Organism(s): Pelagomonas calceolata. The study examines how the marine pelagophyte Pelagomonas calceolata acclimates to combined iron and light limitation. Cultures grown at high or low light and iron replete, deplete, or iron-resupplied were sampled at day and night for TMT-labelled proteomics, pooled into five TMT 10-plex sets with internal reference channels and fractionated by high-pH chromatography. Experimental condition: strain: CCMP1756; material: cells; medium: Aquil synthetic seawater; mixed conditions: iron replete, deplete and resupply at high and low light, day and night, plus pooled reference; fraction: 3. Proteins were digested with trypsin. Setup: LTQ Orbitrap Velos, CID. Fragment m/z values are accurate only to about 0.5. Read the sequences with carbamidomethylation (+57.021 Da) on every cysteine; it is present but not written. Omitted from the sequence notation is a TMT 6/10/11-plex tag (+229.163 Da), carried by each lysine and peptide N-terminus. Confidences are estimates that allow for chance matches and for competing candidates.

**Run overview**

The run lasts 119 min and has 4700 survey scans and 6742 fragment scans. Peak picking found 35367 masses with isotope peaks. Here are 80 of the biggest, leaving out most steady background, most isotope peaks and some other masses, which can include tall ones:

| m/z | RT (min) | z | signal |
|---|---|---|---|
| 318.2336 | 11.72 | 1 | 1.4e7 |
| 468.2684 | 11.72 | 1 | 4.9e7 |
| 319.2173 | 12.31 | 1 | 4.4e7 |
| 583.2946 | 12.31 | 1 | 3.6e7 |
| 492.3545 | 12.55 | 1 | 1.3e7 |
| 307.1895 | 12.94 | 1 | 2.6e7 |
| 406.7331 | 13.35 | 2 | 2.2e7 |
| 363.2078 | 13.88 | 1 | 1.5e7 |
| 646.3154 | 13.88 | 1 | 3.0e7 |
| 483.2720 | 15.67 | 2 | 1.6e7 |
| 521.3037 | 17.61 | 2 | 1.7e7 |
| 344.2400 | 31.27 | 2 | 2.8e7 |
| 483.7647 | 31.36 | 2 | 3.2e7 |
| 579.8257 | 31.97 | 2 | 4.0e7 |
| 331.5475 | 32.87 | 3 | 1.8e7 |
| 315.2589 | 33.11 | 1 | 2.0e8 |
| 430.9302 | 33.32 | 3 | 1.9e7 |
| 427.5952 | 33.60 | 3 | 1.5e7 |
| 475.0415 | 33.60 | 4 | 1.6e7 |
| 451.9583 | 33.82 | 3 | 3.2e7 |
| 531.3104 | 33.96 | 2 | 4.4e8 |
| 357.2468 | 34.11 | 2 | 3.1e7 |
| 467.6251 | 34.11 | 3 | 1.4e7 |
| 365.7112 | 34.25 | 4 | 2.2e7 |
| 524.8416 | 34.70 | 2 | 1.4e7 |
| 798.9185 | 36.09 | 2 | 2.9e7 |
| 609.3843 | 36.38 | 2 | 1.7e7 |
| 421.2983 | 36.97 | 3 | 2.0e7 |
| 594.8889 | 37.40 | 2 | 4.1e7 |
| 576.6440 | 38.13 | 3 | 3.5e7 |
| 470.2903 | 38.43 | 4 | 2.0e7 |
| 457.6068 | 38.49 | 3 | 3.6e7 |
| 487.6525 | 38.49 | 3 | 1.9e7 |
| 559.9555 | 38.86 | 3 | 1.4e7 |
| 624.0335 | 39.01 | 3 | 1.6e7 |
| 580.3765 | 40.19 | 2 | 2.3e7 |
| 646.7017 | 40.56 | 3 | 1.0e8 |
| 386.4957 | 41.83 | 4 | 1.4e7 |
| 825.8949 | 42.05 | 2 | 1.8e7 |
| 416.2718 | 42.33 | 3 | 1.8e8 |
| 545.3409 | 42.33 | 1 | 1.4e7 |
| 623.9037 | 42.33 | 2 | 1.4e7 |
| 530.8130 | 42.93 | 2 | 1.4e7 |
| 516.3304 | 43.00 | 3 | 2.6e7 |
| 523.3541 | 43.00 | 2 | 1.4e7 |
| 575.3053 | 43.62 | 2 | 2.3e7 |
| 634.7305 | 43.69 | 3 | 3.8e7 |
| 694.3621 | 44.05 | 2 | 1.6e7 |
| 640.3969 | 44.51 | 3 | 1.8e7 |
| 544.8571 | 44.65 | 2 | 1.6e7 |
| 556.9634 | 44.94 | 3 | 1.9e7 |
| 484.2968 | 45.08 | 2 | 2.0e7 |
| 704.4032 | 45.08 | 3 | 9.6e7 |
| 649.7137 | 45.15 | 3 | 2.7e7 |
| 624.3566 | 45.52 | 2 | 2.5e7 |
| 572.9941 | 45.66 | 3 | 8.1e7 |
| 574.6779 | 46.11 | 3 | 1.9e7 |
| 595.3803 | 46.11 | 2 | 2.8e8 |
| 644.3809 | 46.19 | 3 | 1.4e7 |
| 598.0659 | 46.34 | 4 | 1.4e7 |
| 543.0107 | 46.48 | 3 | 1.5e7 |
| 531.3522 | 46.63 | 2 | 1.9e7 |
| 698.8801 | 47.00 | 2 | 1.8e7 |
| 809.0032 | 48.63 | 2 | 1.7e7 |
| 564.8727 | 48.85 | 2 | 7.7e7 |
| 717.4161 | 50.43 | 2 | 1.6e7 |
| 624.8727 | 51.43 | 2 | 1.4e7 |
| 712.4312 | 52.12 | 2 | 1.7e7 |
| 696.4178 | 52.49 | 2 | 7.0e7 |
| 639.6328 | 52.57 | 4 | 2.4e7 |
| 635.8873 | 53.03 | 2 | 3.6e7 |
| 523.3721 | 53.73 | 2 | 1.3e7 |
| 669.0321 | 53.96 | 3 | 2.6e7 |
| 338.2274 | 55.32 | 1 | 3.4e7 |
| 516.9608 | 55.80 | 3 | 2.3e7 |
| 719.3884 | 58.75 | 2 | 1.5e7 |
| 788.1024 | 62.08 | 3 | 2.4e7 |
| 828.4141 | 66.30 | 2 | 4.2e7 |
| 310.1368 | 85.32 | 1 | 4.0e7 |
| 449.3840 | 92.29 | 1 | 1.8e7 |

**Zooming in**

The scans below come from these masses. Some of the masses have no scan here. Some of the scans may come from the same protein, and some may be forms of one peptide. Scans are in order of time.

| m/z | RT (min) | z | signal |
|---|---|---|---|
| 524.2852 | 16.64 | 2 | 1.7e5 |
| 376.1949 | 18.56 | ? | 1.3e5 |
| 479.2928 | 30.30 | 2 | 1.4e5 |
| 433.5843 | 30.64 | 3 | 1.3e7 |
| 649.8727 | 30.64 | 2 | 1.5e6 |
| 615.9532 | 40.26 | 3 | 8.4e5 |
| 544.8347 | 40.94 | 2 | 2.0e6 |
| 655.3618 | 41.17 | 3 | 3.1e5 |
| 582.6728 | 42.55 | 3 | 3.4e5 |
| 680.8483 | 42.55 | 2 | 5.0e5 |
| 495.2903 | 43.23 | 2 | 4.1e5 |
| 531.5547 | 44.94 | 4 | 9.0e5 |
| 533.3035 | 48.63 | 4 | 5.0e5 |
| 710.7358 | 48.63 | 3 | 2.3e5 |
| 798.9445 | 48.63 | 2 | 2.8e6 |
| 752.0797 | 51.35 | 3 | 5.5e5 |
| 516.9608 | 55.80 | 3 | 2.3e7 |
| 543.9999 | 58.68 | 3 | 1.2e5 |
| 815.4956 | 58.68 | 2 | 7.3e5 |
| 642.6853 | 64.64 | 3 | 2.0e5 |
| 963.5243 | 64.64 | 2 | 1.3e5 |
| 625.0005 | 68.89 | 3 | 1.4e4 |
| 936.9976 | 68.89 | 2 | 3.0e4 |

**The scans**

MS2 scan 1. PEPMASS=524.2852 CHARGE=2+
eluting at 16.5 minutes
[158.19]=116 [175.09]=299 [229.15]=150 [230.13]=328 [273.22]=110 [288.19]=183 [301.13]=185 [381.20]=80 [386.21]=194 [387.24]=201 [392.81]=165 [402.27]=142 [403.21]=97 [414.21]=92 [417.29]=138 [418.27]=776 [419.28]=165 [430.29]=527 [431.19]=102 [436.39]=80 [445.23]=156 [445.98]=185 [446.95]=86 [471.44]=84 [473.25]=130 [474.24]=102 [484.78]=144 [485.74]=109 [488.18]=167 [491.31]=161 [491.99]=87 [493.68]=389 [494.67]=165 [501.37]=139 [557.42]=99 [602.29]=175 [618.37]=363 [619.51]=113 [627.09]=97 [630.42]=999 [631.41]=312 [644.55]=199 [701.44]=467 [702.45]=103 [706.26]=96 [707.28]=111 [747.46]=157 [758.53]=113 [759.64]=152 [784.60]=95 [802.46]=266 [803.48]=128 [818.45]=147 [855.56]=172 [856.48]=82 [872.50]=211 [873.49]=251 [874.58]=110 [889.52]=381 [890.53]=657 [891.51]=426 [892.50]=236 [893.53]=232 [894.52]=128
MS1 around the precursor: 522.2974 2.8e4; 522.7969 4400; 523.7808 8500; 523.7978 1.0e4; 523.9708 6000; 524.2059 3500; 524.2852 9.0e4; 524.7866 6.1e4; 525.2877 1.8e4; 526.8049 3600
Fragment annotation: y1 +R 175.09, y4 +ATA 418.27, y6 +AE 618.37, y7 +E 747.46, b2 +AE 430.29, b3 +A 501.37, b4 +E 630.42, b5 +A 701.44, b6 +T 802.46, b7 +A 873.49, y2-17 229.15, b7-18 855.56, a1 273.22, a2 402.27, a3 473.25, y4 M+1 419.28, b2 M+1 431.19, y6 M+1 619.51, b4 M+1 631.41, b5 M+1 702.45, b6 M+1 803.48, b7-18 M+1 856.48, b7 M+1 874.58
Top candidate: AEAEATAR
P(correct): 99%
Protein: AAA+ ATPase domain-containing protein (PECAL_2P18730, A0A8J2WWN2)

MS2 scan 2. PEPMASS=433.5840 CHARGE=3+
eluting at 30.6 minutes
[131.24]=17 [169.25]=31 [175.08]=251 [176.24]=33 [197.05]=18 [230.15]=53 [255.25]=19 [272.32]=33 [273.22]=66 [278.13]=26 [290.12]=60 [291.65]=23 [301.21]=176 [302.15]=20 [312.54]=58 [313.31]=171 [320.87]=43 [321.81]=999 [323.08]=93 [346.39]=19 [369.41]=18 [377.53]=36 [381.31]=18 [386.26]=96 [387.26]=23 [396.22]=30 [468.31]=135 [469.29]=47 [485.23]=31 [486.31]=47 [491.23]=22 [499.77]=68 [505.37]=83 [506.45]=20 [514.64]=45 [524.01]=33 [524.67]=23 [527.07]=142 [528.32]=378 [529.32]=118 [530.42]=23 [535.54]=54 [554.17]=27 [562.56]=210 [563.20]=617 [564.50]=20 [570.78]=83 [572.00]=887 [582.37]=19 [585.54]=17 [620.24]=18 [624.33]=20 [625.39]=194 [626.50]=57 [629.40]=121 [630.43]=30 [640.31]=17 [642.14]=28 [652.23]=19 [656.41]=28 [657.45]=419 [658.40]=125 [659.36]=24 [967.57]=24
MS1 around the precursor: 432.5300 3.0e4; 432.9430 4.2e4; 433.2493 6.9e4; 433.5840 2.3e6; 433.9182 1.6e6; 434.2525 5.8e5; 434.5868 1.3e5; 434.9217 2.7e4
Fragment annotation: y1 +R 175.08, y2 +D 290.12, y5^2 +PVR 321.81, y8^2 +LNE 499.77, b1 +A 301.21, b3 +LN 528.32, b4 +E 657.45, b7^2 +PVR 505.37, b8^2 +D 563.20, y5-18 624.33, y5-17 625.39, b2-18 396.22, a4 629.40, a2 or y6^2 386.26, b3 M+1 529.32, y5-17 M+1 626.50, b4 M+1 658.40
Top candidate: ALNEPVRDR
P(correct): 99%
Protein: 60S ribosomal protein L12 (PCAL00307_LOCUS19208, A0A6U1JTJ0)

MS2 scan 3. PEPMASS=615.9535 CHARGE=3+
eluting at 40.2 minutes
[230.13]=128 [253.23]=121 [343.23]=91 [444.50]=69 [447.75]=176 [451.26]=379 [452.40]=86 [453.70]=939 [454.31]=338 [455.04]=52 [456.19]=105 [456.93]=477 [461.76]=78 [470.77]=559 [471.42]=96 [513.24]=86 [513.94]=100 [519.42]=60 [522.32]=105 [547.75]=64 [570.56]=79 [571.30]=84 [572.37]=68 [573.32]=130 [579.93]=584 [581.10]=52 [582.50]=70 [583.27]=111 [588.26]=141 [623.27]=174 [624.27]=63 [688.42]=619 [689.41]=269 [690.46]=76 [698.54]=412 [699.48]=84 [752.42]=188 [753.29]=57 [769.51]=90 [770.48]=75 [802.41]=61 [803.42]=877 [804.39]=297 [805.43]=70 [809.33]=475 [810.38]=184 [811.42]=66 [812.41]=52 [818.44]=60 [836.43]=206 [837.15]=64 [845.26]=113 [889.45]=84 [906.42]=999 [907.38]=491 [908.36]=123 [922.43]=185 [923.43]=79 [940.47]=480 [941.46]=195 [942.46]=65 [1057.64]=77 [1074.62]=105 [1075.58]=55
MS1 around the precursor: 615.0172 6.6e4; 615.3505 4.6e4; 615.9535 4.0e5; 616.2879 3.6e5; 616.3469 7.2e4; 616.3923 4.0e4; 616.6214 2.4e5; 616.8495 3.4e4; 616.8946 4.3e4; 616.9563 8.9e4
Fragment annotation: y3 +FER 451.26, y5 +GD 623.27, y7 +GE 809.33, y8 +P 906.42, y8^2 453.70, y9^2 +H 522.32, y10^2 +D 579.93, b1 +I 343.23, b3 +TE 573.32, b4 +D 688.42, b5 +D 803.42, b6 +H 940.47, b6^2 470.77, b7^2 +P 519.42, b8^2 +G 547.75, b11^2 +EGD 698.54, b13^2 +FE 836.43, y9-18^2 513.24, b6-18 922.43, y6 or y13^2 752.42, y3 M+1 452.40, y5 M+1 624.27, b4 M+1 689.41, b5 M+1 804.39, y7 M+1 810.38, y8 M+1 907.38, b6-18 M+1 923.43, b6 M+1 941.46
Top candidate: ITEDDHPGEGDFER
P(correct): 99%
Protein: GB1/RHD3-type G domain-containing protein (PECAL_3P25230, A0A8J2WYD6)

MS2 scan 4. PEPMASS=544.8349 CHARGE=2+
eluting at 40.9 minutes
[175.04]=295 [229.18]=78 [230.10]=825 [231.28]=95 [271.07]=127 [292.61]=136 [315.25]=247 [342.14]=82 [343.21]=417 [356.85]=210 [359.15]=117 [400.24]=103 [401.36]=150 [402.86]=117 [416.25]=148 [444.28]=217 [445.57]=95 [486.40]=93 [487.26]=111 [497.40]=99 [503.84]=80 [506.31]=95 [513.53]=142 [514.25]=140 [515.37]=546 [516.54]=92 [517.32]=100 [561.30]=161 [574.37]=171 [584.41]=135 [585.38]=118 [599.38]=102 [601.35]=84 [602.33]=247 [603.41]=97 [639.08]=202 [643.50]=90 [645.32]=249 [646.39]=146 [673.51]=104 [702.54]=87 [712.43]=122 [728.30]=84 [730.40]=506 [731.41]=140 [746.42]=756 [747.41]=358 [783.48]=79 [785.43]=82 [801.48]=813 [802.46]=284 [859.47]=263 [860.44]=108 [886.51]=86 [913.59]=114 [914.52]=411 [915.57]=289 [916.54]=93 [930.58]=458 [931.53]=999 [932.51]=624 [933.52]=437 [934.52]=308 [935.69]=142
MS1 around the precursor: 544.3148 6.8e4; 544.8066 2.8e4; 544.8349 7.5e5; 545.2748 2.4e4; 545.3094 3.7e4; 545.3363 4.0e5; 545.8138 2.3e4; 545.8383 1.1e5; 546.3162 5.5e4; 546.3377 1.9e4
Fragment annotation: y1 +R 175.04, y3 +AL 359.15, y4 +Q 487.26, y5 +S 574.37, y6 +A 645.32, y7 +T 746.42, b1 +L 343.21, b2 +T 444.28, b3 +A 515.37, b4 +S 602.33, b5 +Q 730.40, b6 +A 801.48, b7 +L 914.52, b3-18 497.40, b4-18 584.41, b5-18 712.43, b6-18 783.48, a1 315.25, a2 416.25, b3 M+1 516.54, b4 M+1 603.41, b5 M+1 731.41, y7 M+1 747.41, b6 M+1 802.46, b7 M+1 915.57
Top candidate: LTASQALR
P(correct): 99%
Protein: non-specific serine/threonine protein kinase (PECAL_1P00180, A0A8J2S556)

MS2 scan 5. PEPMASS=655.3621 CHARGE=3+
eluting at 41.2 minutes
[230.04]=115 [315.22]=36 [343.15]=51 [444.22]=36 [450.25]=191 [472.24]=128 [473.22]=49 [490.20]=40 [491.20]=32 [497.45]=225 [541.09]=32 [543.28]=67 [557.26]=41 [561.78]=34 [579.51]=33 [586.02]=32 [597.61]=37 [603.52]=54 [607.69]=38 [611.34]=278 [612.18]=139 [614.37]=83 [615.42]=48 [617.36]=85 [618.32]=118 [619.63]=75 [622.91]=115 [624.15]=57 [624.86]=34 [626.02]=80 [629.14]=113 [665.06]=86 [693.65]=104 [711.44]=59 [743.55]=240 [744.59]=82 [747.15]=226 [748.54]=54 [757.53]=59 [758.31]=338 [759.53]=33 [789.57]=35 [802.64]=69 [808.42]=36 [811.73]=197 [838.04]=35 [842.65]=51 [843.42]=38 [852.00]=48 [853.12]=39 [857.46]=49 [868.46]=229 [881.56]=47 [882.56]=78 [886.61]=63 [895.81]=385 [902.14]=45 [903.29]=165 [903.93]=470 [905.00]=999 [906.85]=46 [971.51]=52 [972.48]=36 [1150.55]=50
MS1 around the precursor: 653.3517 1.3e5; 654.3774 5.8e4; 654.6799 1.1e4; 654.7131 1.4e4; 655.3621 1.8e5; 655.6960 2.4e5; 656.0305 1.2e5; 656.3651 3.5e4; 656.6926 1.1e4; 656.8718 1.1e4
Fragment annotation: y4 450.25, y7^2 +KGE 497.45, y8^2 +E 561.78, y9^2 +V 611.34, y11^2 +AE 711.44, y12^2 +A 747.15, y13^2 +E 811.73, b1 +L 343.15, b2 +E 472.24, b3 +A 543.28, b4 +A 614.37, b5 +E 743.55, b6 +V 842.65, b7 +E 971.51, b8^2 +K 665.06, b9^2 +G 693.65, b10^2 +E 758.31, b11^2 +T 808.42, b12^2 +S 852.00, b13^2 +S 895.81, y6-18 618.32, a1 315.22, a2 444.22, b2 M+1 473.22, b5 M+1 744.59, b7 M+1 972.48
Top candidate: LEAAEVEKGETSSR
P(correct): 99%
Protein: GB1/RHD3-type G domain-containing protein (PECAL_3P25230, A0A8J2WYD6)

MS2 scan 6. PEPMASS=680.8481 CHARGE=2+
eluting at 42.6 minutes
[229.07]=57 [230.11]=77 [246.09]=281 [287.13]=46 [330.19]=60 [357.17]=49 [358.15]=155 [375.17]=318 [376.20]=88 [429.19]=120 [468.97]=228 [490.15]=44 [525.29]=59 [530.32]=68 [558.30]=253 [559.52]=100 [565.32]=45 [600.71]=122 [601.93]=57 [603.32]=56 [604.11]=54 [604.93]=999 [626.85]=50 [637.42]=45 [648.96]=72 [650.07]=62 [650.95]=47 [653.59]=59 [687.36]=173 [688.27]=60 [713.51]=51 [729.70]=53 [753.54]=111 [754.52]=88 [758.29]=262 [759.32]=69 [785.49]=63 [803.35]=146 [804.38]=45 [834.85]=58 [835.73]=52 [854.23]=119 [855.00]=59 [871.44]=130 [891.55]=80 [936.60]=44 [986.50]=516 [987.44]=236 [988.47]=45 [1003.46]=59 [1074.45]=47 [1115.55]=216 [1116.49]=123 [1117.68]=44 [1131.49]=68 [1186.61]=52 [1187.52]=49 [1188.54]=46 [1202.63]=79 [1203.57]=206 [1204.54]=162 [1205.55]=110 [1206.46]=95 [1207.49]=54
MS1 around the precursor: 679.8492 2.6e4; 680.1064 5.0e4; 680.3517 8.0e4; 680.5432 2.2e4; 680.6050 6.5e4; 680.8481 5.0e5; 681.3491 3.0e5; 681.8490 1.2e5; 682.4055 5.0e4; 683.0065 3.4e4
Fragment annotation: y2 +AR 246.09, y3 +E 375.17, y4 +D 490.15, y5 +L 603.32, y7 +EA 803.35, y9 +AE 1003.46, y10 +A 1074.45, b1 +G 287.13, b2 +A 358.15, b3 +A 429.19, b4 +E 558.30, b5 +E 687.36, b6 +A 758.29, b7 +L 871.44, b8 +D 986.50, b9 +E 1115.55, b10 +A 1186.61, y2-17 229.07, y3-18 357.17, a2 330.19, a4 530.32, y3 M+1 376.20, b5 M+1 688.27, b6 M+1 759.32, y7 M+1 804.38, b8 M+1 987.44, b9 M+1 1116.49, b10 M+1 1187.52
Top candidate: GAAEEALDEAR
P(correct): 99%
Protein: GB1/RHD3-type G domain-containing protein (PECAL_3P25230, A0A8J2WYD6)

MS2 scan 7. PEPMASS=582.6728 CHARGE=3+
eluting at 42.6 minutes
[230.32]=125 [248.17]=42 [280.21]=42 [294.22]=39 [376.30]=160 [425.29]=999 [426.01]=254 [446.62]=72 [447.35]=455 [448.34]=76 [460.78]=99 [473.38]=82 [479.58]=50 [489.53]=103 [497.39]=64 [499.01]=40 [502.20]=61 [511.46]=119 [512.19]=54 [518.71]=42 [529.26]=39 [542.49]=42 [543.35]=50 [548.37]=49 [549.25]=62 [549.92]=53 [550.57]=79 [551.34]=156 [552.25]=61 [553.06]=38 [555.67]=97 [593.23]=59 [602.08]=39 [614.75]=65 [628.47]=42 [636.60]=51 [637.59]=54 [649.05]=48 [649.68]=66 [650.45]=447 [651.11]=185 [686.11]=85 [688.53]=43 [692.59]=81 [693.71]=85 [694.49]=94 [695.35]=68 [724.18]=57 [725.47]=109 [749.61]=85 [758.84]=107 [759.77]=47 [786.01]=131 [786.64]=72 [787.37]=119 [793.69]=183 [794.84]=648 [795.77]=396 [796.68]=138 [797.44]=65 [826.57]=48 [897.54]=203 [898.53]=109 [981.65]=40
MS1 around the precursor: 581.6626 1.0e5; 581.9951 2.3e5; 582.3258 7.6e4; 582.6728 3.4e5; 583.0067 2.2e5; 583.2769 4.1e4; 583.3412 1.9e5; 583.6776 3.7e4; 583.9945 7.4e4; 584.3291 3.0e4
Fragment annotation: y1 +K 376.30, y2 +A 447.35, y4 +YD 725.47, y5 +T 826.57, y6 +A 897.54, b3^2 +KFD 425.29, b4^2 +A 460.78, b5^2 +T 511.46, b7^2 +YD 650.45, b8^2 +A 686.11, y2 M+1 448.34, y6 M+1 898.53
Top candidate: KFDATYDAK
P(correct): 99%
Protein: protein xylosyltransferase (PECAL_5P07870, A0A8J2SSV4)

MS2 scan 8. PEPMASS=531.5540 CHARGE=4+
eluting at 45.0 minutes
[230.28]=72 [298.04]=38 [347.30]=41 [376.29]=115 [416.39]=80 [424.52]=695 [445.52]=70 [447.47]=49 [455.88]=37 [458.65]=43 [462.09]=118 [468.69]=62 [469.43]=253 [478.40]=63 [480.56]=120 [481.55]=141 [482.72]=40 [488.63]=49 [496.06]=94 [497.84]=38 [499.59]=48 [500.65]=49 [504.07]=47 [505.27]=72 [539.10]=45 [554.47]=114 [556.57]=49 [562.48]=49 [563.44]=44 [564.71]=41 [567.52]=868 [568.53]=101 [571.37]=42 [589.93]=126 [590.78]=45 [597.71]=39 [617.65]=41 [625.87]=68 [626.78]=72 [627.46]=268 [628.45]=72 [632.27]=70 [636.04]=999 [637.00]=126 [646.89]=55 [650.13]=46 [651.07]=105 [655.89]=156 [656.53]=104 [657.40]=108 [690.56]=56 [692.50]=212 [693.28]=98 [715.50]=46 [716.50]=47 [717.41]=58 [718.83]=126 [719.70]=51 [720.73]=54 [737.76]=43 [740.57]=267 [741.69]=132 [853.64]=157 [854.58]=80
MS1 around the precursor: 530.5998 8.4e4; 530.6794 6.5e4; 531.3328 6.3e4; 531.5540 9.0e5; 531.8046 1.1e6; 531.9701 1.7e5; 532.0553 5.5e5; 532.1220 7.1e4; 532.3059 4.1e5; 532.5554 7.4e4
Fragment annotation: y1 +K 376.29, y2 +E 505.27, y3 +G 562.48, y5 +GA 690.56, y9^2 567.52, y10^2 +H 636.04, y10^3 424.52, y11^2 +L 692.50, y11^3 462.09, b5 627.46, b6 +L 740.57, b7 +L 853.64, b8^2 +H 496.06, b12^2 717.41, b11-18^2 651.07, y7^2 or b3-18 481.55, b5 M+1 628.45, b6 M+1 741.69, b7 M+1 854.58
Top candidate: LVGGALLHGDRDGAGEK
P(correct): 95%
Protein: GB1/RHD3-type G domain-containing protein (PECAL_3P25230, A0A8J2WYD6)

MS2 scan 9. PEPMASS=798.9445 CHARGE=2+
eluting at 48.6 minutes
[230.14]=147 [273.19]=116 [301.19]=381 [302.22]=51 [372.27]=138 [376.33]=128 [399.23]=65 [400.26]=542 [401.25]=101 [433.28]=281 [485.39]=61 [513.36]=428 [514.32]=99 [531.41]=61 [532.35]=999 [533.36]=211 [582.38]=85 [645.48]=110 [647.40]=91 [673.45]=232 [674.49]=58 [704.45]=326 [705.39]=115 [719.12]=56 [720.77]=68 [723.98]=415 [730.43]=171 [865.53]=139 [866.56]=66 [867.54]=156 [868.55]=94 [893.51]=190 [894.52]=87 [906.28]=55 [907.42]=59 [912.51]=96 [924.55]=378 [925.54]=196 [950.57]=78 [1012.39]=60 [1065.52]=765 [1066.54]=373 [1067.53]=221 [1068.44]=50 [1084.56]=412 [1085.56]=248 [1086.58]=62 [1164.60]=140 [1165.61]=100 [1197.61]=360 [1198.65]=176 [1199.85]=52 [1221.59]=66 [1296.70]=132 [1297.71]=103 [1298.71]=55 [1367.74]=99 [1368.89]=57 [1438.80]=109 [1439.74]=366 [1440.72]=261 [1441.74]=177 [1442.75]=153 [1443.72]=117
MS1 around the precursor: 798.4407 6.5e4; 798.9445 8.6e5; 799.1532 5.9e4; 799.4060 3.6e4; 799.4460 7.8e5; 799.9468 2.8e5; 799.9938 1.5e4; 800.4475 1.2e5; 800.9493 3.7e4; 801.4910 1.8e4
Fragment annotation: y1 +K 376.33, y2 +G 433.28, y3 +V 532.35, y4 +D 647.40, y5 +G 704.45, y6 +Y 867.54, y7 +G 924.55, y8 +C 1084.56, y9 +I 1197.61, y10 +V 1296.70, b1 +A 301.19, b2 +V 400.26, b3 +I 513.36, b4 +C 673.45, b5 +G 730.43, b6 +Y 893.51, b7 +G 950.57, b8 +D 1065.52, b9 +V 1164.60, b10 +G 1221.59, y7-17 907.42, a1 273.19, a2 372.27, a3 485.39, a4 645.48, a6 865.53, b2 M+1 401.25, y3 M+1 533.36, b4 M+1 674.49, y5 M+1 705.39, y6 M+1 868.55, b6 M+1 894.52, y7 M+1 925.54, b8 M+1 1066.54, y8 M+1 1085.56, b9 M+1 1165.61, y9 M+1 1198.65, y10 M+1 1297.71
Top candidate: AVICGYGDVGK
P(correct): 99%
Protein: Adenosylhomocysteinase (PCAL00307_LOCUS10889, A0A7S3ZVV0)

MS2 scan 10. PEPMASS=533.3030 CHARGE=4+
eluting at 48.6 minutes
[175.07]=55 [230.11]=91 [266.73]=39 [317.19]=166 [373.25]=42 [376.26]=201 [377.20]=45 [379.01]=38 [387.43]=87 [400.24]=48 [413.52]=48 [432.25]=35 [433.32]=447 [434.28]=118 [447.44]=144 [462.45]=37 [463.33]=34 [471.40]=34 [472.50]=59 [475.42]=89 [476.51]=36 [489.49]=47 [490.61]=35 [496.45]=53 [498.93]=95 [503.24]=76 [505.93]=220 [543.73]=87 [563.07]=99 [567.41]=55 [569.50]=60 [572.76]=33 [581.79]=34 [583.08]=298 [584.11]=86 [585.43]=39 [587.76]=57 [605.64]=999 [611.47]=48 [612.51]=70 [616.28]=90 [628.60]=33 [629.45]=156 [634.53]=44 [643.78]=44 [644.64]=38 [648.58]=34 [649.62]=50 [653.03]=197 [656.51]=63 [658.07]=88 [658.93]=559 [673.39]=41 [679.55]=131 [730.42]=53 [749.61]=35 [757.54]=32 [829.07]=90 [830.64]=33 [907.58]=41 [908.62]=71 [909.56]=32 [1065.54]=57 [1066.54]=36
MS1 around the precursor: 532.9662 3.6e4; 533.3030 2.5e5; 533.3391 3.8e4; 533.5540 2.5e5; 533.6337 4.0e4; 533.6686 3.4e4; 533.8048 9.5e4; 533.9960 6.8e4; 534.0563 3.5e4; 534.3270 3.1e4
Fragment annotation: y1 +R 175.07, y3 +AA 317.19, y4 +D 432.25, y5 +A 503.24, y6 +L 616.28, y7^2 +E 373.25, y10^2 +LKA 643.78, y11^2 +A 679.55, b4^2 387.43, b7^2 +ALK 658.07, b9^3 +AE 505.93, b10^3 +L 543.73, b12^2 +AD 907.58, b12^3 605.64, b13^3 +A 629.45, b14^3 +A 653.03
Top candidate: EREEALKAELADAAR
P(correct): 95%
Protein: GB1/RHD3-type G domain-containing protein (PECAL_3P25230, A0A8J2WYD6)

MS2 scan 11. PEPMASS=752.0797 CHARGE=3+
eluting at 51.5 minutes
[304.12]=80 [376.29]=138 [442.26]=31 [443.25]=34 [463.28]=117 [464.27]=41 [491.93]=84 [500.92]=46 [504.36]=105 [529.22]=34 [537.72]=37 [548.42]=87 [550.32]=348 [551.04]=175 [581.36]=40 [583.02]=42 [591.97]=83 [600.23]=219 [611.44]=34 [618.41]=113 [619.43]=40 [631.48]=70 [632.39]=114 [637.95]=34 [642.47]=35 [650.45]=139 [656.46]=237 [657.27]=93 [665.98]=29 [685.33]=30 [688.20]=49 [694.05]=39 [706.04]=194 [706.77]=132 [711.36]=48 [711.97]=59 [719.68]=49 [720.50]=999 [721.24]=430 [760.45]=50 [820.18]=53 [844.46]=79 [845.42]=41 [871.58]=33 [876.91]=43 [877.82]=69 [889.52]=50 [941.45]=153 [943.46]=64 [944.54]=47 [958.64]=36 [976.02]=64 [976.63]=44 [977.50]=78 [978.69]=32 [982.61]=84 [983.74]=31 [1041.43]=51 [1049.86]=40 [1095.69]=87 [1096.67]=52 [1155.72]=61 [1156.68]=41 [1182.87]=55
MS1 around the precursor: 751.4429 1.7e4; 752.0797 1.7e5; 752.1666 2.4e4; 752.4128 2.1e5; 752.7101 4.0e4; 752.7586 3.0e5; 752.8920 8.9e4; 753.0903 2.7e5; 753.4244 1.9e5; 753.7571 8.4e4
Fragment annotation: y2 +ER 304.12, y7 844.46, y8 +V 943.46, y10 +VI 1155.72, b2 +VL 442.26, b8^2 550.32, b9^2 +V 600.23, b10^2 +I 656.46, b11^2 +V 706.04, b16^2 976.02, b3-17 581.36, y7 M+1 845.42, y8 M+1 944.54, y10 M+1 1156.68
Top candidate: VLREEAGDVIVVPTQDER
P(correct): 85%
Protein: Glycosyltransferase 2-like domain-containing protein (PECAL_1P17280, A0A8J2WEJ6)

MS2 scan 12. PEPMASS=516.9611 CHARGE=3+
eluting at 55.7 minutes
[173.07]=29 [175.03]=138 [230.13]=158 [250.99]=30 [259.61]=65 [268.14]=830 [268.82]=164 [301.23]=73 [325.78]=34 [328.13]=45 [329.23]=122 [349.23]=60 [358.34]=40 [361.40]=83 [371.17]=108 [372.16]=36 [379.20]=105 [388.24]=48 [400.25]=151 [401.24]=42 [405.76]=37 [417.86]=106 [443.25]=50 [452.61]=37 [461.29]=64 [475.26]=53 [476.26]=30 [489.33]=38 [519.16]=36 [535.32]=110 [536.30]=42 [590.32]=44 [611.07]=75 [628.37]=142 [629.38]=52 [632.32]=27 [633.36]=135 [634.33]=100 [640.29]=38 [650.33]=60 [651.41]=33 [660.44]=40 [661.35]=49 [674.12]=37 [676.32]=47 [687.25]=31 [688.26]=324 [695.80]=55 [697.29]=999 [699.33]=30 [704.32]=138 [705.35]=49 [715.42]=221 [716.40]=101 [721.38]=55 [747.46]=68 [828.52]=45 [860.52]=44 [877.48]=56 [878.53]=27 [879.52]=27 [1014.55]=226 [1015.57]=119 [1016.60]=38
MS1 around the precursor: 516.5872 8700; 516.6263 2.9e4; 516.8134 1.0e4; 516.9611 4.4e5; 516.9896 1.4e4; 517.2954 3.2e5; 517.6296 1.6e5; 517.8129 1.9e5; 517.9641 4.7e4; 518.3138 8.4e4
Fragment annotation: y1 +R 175.03, y3 +GR 388.24, y4 +F 535.32, y4^2 268.14, y5 +D 650.33, y6 +A 721.38, y6^2 361.40, y7^2 +L 417.86, y8^2 +S 461.29, b1 +V 329.23, b2 +A 400.25, b4 +DI 628.37, b5 +S 715.42, b6 +L 828.52, b8 +AD 1014.55, b11^2 +FGR 688.26, y3-17 371.17, y5-18 632.32, y5-17 633.36, y6-17 704.32, b5-18 697.29, a1 301.23, y3-17 M+1 372.16, b2 M+1 401.24, y4 M+1 536.30, b4 M+1 629.38, y5 M+1 651.41, y6-17 M+1 705.35, b5 M+1 716.40, b8 M+1 1015.57
Top candidate: VADISLADFGRR
P(correct): 99%
Protein: Adenosylhomocysteinase (PCAL00307_LOCUS10889, A0A7S3ZVV0)

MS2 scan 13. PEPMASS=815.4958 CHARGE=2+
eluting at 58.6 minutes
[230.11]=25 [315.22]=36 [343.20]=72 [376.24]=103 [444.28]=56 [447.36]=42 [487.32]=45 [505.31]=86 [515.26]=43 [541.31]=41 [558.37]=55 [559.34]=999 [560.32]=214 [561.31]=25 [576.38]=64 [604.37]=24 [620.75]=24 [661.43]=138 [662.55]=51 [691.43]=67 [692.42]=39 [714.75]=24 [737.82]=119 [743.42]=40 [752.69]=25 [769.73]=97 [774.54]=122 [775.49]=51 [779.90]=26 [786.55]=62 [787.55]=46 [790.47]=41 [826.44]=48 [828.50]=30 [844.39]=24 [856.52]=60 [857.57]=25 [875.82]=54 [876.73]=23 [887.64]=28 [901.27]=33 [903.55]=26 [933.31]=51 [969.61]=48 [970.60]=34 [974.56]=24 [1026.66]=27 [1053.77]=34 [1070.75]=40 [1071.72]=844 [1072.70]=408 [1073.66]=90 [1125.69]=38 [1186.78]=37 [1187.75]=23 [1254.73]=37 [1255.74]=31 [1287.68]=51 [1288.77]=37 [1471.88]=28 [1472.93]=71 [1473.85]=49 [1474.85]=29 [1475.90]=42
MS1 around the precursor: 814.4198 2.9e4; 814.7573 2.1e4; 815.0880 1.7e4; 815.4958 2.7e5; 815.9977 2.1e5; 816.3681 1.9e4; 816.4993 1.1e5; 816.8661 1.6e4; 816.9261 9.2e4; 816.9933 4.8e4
Fragment annotation: y1 +K 376.24, y2 +E 505.31, y3 +V 604.37, y4 +G 661.43, y5 +L 774.54, y6 +I 887.64, y7 +S 974.56, y8 +P 1071.72, y9 +D 1186.78, y10 +T 1287.68, b1 +L 343.20, b2 +T 444.28, b3 +D 559.34, b5 +PS 743.42, b6 +I 856.52, b7 +L 969.61, b8 +G 1026.66, b9 +V 1125.69, b10 +E 1254.73, y2-18 487.32, b3-18 541.31, a1 315.22, a6 828.50, b3 M+1 560.32, y4 M+1 662.55, y5 M+1 775.49, b6 M+1 857.57, b7 M+1 970.60, y8 M+1 1072.70, y9 M+1 1187.75, b10 M+1 1255.74, y10 M+1 1288.77
Top candidate: LTDPSILGVEK
P(correct): 99%
Protein: proline--tRNA ligase (PCAL00307_LOCUS8096, A0A7S4E688)

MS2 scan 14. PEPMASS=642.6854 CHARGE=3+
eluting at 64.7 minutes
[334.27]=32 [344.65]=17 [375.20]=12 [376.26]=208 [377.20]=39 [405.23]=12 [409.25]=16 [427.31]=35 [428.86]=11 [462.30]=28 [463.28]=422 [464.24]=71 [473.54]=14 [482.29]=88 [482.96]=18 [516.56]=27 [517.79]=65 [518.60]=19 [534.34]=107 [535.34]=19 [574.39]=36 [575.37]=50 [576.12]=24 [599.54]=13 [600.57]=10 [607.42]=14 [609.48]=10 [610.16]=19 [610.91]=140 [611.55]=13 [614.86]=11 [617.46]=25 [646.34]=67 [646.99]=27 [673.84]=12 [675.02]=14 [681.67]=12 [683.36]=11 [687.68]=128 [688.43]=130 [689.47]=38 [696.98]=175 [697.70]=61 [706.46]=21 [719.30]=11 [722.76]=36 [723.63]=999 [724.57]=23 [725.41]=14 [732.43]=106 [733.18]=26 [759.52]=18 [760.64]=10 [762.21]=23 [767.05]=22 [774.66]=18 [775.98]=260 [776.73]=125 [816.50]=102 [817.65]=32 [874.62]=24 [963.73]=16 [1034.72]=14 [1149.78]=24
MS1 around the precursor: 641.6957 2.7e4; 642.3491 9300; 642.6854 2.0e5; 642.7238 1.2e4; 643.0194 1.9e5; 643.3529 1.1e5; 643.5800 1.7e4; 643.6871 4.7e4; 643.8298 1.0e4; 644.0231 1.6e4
Fragment annotation: y1 +K 376.26, y2 +S 463.28, y3 +A 534.34, y5 +AT 706.46, b4 574.39, b6 +LE 816.50, b8^2 +FA 517.79, b9^2 +D 575.37, b10^2 +A 610.91, b11^2 +A 646.34, b12^2 +T 696.98, b13^2 +A 732.43, b14^2 +S 775.98, y4-18 617.46, y5-18 688.43, b13-18^2 723.63, b14-18^2 767.05, y8^2 or b7^2 482.29, y1 M+1 377.20, y2 M+1 464.24, y3 M+1 535.34, b6 M+1 817.65
Top candidate: GMGVLEFADAATASK
P(correct): 99%
Protein: RRM domain-containing protein (PECAL_4P04410, A0A8J2SIE3)

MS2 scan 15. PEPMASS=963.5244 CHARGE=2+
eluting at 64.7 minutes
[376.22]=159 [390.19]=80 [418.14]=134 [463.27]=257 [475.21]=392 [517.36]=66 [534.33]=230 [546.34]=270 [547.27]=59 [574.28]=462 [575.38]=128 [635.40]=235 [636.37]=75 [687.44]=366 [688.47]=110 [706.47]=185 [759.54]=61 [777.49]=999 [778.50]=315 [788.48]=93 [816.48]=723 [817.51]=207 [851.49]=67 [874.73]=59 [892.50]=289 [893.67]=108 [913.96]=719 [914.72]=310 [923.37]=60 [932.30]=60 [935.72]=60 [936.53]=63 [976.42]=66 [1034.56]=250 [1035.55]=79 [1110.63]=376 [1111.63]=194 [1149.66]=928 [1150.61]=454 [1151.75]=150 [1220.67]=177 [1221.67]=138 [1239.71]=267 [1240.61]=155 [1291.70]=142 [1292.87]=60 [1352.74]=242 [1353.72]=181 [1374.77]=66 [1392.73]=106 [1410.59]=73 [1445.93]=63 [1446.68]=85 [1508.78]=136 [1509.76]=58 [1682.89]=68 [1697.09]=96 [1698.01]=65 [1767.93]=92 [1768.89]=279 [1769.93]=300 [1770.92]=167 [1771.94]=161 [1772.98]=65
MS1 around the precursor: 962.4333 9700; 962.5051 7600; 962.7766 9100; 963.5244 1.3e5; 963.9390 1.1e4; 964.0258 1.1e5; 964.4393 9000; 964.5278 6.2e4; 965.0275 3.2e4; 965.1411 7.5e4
Same neutral mass as scan 14, at another charge and at about the same time. The peaks in common include that scan's b4, b6, y1, y2, y3 and y5.
Fragment annotation: y1 +K 376.22, y2 +S 463.27, y3 +A 534.33, y4 +T 635.40, y5 +A 706.47, y6 +A 777.49, y7 +D 892.50, y9 +FA 1110.63, y10 +E 1239.71, y11 +L 1352.74, y13 +GV 1508.78, b2 +GM 418.14, b3 +G 475.21, b4 +V 574.28, b5 +L 687.44, b6 +E 816.48, b8 +FA 1034.56, b9 +D 1149.66, b10 +A 1220.67, b11 +A 1291.70, b12 +T 1392.73, y3-17 517.36, y6-18 759.54, b12-18 1374.77, a2 390.19, a4 546.34, a6 788.48, b4 M+1 575.38, y4 M+1 636.37, y6 M+1 778.50, b6 M+1 817.51, y7 M+1 893.67, b8 M+1 1035.55, y9 M+1 1111.63, b9 M+1 1150.61, y10 M+1 1240.61, b11 M+1 1292.87, y11 M+1 1353.72, y13 M+1 1509.76
Top candidate: GMGVLEFADAATASK
P(correct): 99%
Protein: RRM domain-containing protein (PECAL_4P04410, A0A8J2SIE3)

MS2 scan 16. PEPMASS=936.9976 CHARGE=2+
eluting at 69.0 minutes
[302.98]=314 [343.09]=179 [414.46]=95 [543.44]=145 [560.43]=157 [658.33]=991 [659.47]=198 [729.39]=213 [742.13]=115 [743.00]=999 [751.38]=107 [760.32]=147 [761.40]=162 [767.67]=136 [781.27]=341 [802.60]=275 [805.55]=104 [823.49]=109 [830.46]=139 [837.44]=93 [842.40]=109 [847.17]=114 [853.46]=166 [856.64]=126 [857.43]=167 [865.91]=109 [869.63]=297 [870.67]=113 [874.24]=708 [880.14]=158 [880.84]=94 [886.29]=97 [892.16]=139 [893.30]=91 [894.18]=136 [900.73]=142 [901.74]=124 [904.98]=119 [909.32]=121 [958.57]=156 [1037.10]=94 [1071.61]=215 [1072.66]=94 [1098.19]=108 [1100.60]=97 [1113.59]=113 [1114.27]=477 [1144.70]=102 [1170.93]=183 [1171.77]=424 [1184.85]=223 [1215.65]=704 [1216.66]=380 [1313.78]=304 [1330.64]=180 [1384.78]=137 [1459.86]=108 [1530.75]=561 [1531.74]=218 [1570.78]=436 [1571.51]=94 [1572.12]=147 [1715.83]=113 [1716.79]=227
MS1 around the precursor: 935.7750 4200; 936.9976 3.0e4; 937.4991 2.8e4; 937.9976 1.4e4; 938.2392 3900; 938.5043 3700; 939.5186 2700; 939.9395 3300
Fragment annotation: y3 +GAR 302.98, y11 1144.70, y12 +A 1215.65, y13 +D 1330.64, y15 +AE 1530.75, b3 +IAE 543.44, b4 +D 658.33, b5 +A 729.39, b6 +Q 857.43, b7 +T 958.57, b8 +L 1071.61, b10 +IE 1313.78, b11 +A 1384.78, b13 +AD 1570.78, b4 M+1 659.47, b8 M+1 1072.66, y12 M+1 1216.66, y15 M+1 1531.74
Top candidate: IAEDAQTLIEAADGAR
P(correct): 99%
Protein: FH2 domain-containing protein (PECAL_4P13400, A0A8J2X0V8)

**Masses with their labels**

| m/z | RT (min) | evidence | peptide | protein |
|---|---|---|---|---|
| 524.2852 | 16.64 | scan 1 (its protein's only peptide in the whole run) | AEAEATAR | AAA+ ATPase domain-containing protein (A0A8J2WWN2) (rests on one peptide) |
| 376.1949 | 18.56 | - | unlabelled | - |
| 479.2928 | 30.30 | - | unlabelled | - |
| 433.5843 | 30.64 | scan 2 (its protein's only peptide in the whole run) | ALNEPVRDR | 60S ribosomal protein L12 (A0A6U1JTJ0) (rests on one peptide) |
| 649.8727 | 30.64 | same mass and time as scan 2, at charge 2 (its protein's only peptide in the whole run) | ALNEPVRDR | 60S ribosomal protein L12 (A0A6U1JTJ0) (rests on one peptide) |
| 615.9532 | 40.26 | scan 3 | ITEDDHPGEGDFER | GB1/RHD3-type G domain-containing protein (A0A8J2WYD6) |
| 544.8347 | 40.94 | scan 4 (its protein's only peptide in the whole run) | LTASQALR | non-specific serine/threonine protein kinase (A0A8J2S556) (rests on one peptide) |
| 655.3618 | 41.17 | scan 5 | LEAAEVEKGETSSR | GB1/RHD3-type G domain-containing protein (A0A8J2WYD6) |
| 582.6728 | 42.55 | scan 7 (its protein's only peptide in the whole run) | KFDATYDAK | protein xylosyltransferase (A0A8J2SSV4) (rests on one peptide) |
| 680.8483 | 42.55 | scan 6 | GAAEEALDEAR | GB1/RHD3-type G domain-containing protein (A0A8J2WYD6) |
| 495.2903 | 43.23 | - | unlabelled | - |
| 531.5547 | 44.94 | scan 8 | LVGGALLHGDRDGAGEK | GB1/RHD3-type G domain-containing protein (A0A8J2WYD6) |
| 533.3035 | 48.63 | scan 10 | EREEALKAELADAAR | GB1/RHD3-type G domain-containing protein (A0A8J2WYD6) |
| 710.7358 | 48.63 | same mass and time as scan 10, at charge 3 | EREEALKAELADAAR | GB1/RHD3-type G domain-containing protein (A0A8J2WYD6) |
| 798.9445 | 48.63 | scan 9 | AVICGYGDVGK | Adenosylhomocysteinase (A0A7S3ZVV0) |
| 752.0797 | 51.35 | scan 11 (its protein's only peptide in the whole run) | VLREEAGDVIVVPTQDER | Glycosyltransferase 2-like domain-containing protein (A0A8J2WEJ6) (rests on one peptide) |
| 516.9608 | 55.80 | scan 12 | VADISLADFGRR | Adenosylhomocysteinase (A0A7S3ZVV0) |
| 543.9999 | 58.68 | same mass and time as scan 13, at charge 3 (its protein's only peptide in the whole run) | LTDPSILGVEK | proline--tRNA ligase (A0A7S4E688) (rests on one peptide) |
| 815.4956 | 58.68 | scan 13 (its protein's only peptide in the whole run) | LTDPSILGVEK | proline--tRNA ligase (A0A7S4E688) (rests on one peptide) |
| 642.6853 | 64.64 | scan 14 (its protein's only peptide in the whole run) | GMGVLEFADAATASK | RRM domain-containing protein (A0A8J2SIE3) (rests on one peptide) |
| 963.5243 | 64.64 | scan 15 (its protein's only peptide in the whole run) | GMGVLEFADAATASK | RRM domain-containing protein (A0A8J2SIE3) (rests on one peptide) |
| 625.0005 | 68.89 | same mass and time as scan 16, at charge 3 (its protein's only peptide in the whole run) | IAEDAQTLIEAADGAR | FH2 domain-containing protein (A0A8J2X0V8) (rests on one peptide) |
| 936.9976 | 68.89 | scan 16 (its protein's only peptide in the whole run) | IAEDAQTLIEAADGAR | FH2 domain-containing protein (A0A8J2X0V8) (rests on one peptide) |

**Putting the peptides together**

- Scans 3, 5, 6, 8 and 10: 5 peptides of GB1/RHD3-type G domain-containing protein (PECAL_3P25230, A0A8J2WYD6). These scans cover residues 184-197, 608-621, 648-662, 735-745 and 1016-1032 of its 1107 residues.
- Scans 9 and 12: 2 peptides of Adenosylhomocysteinase (PCAL00307_LOCUS10889, A0A7S3ZVV0). These scans cover residues 8-19 and 262-272 of its 485 residues.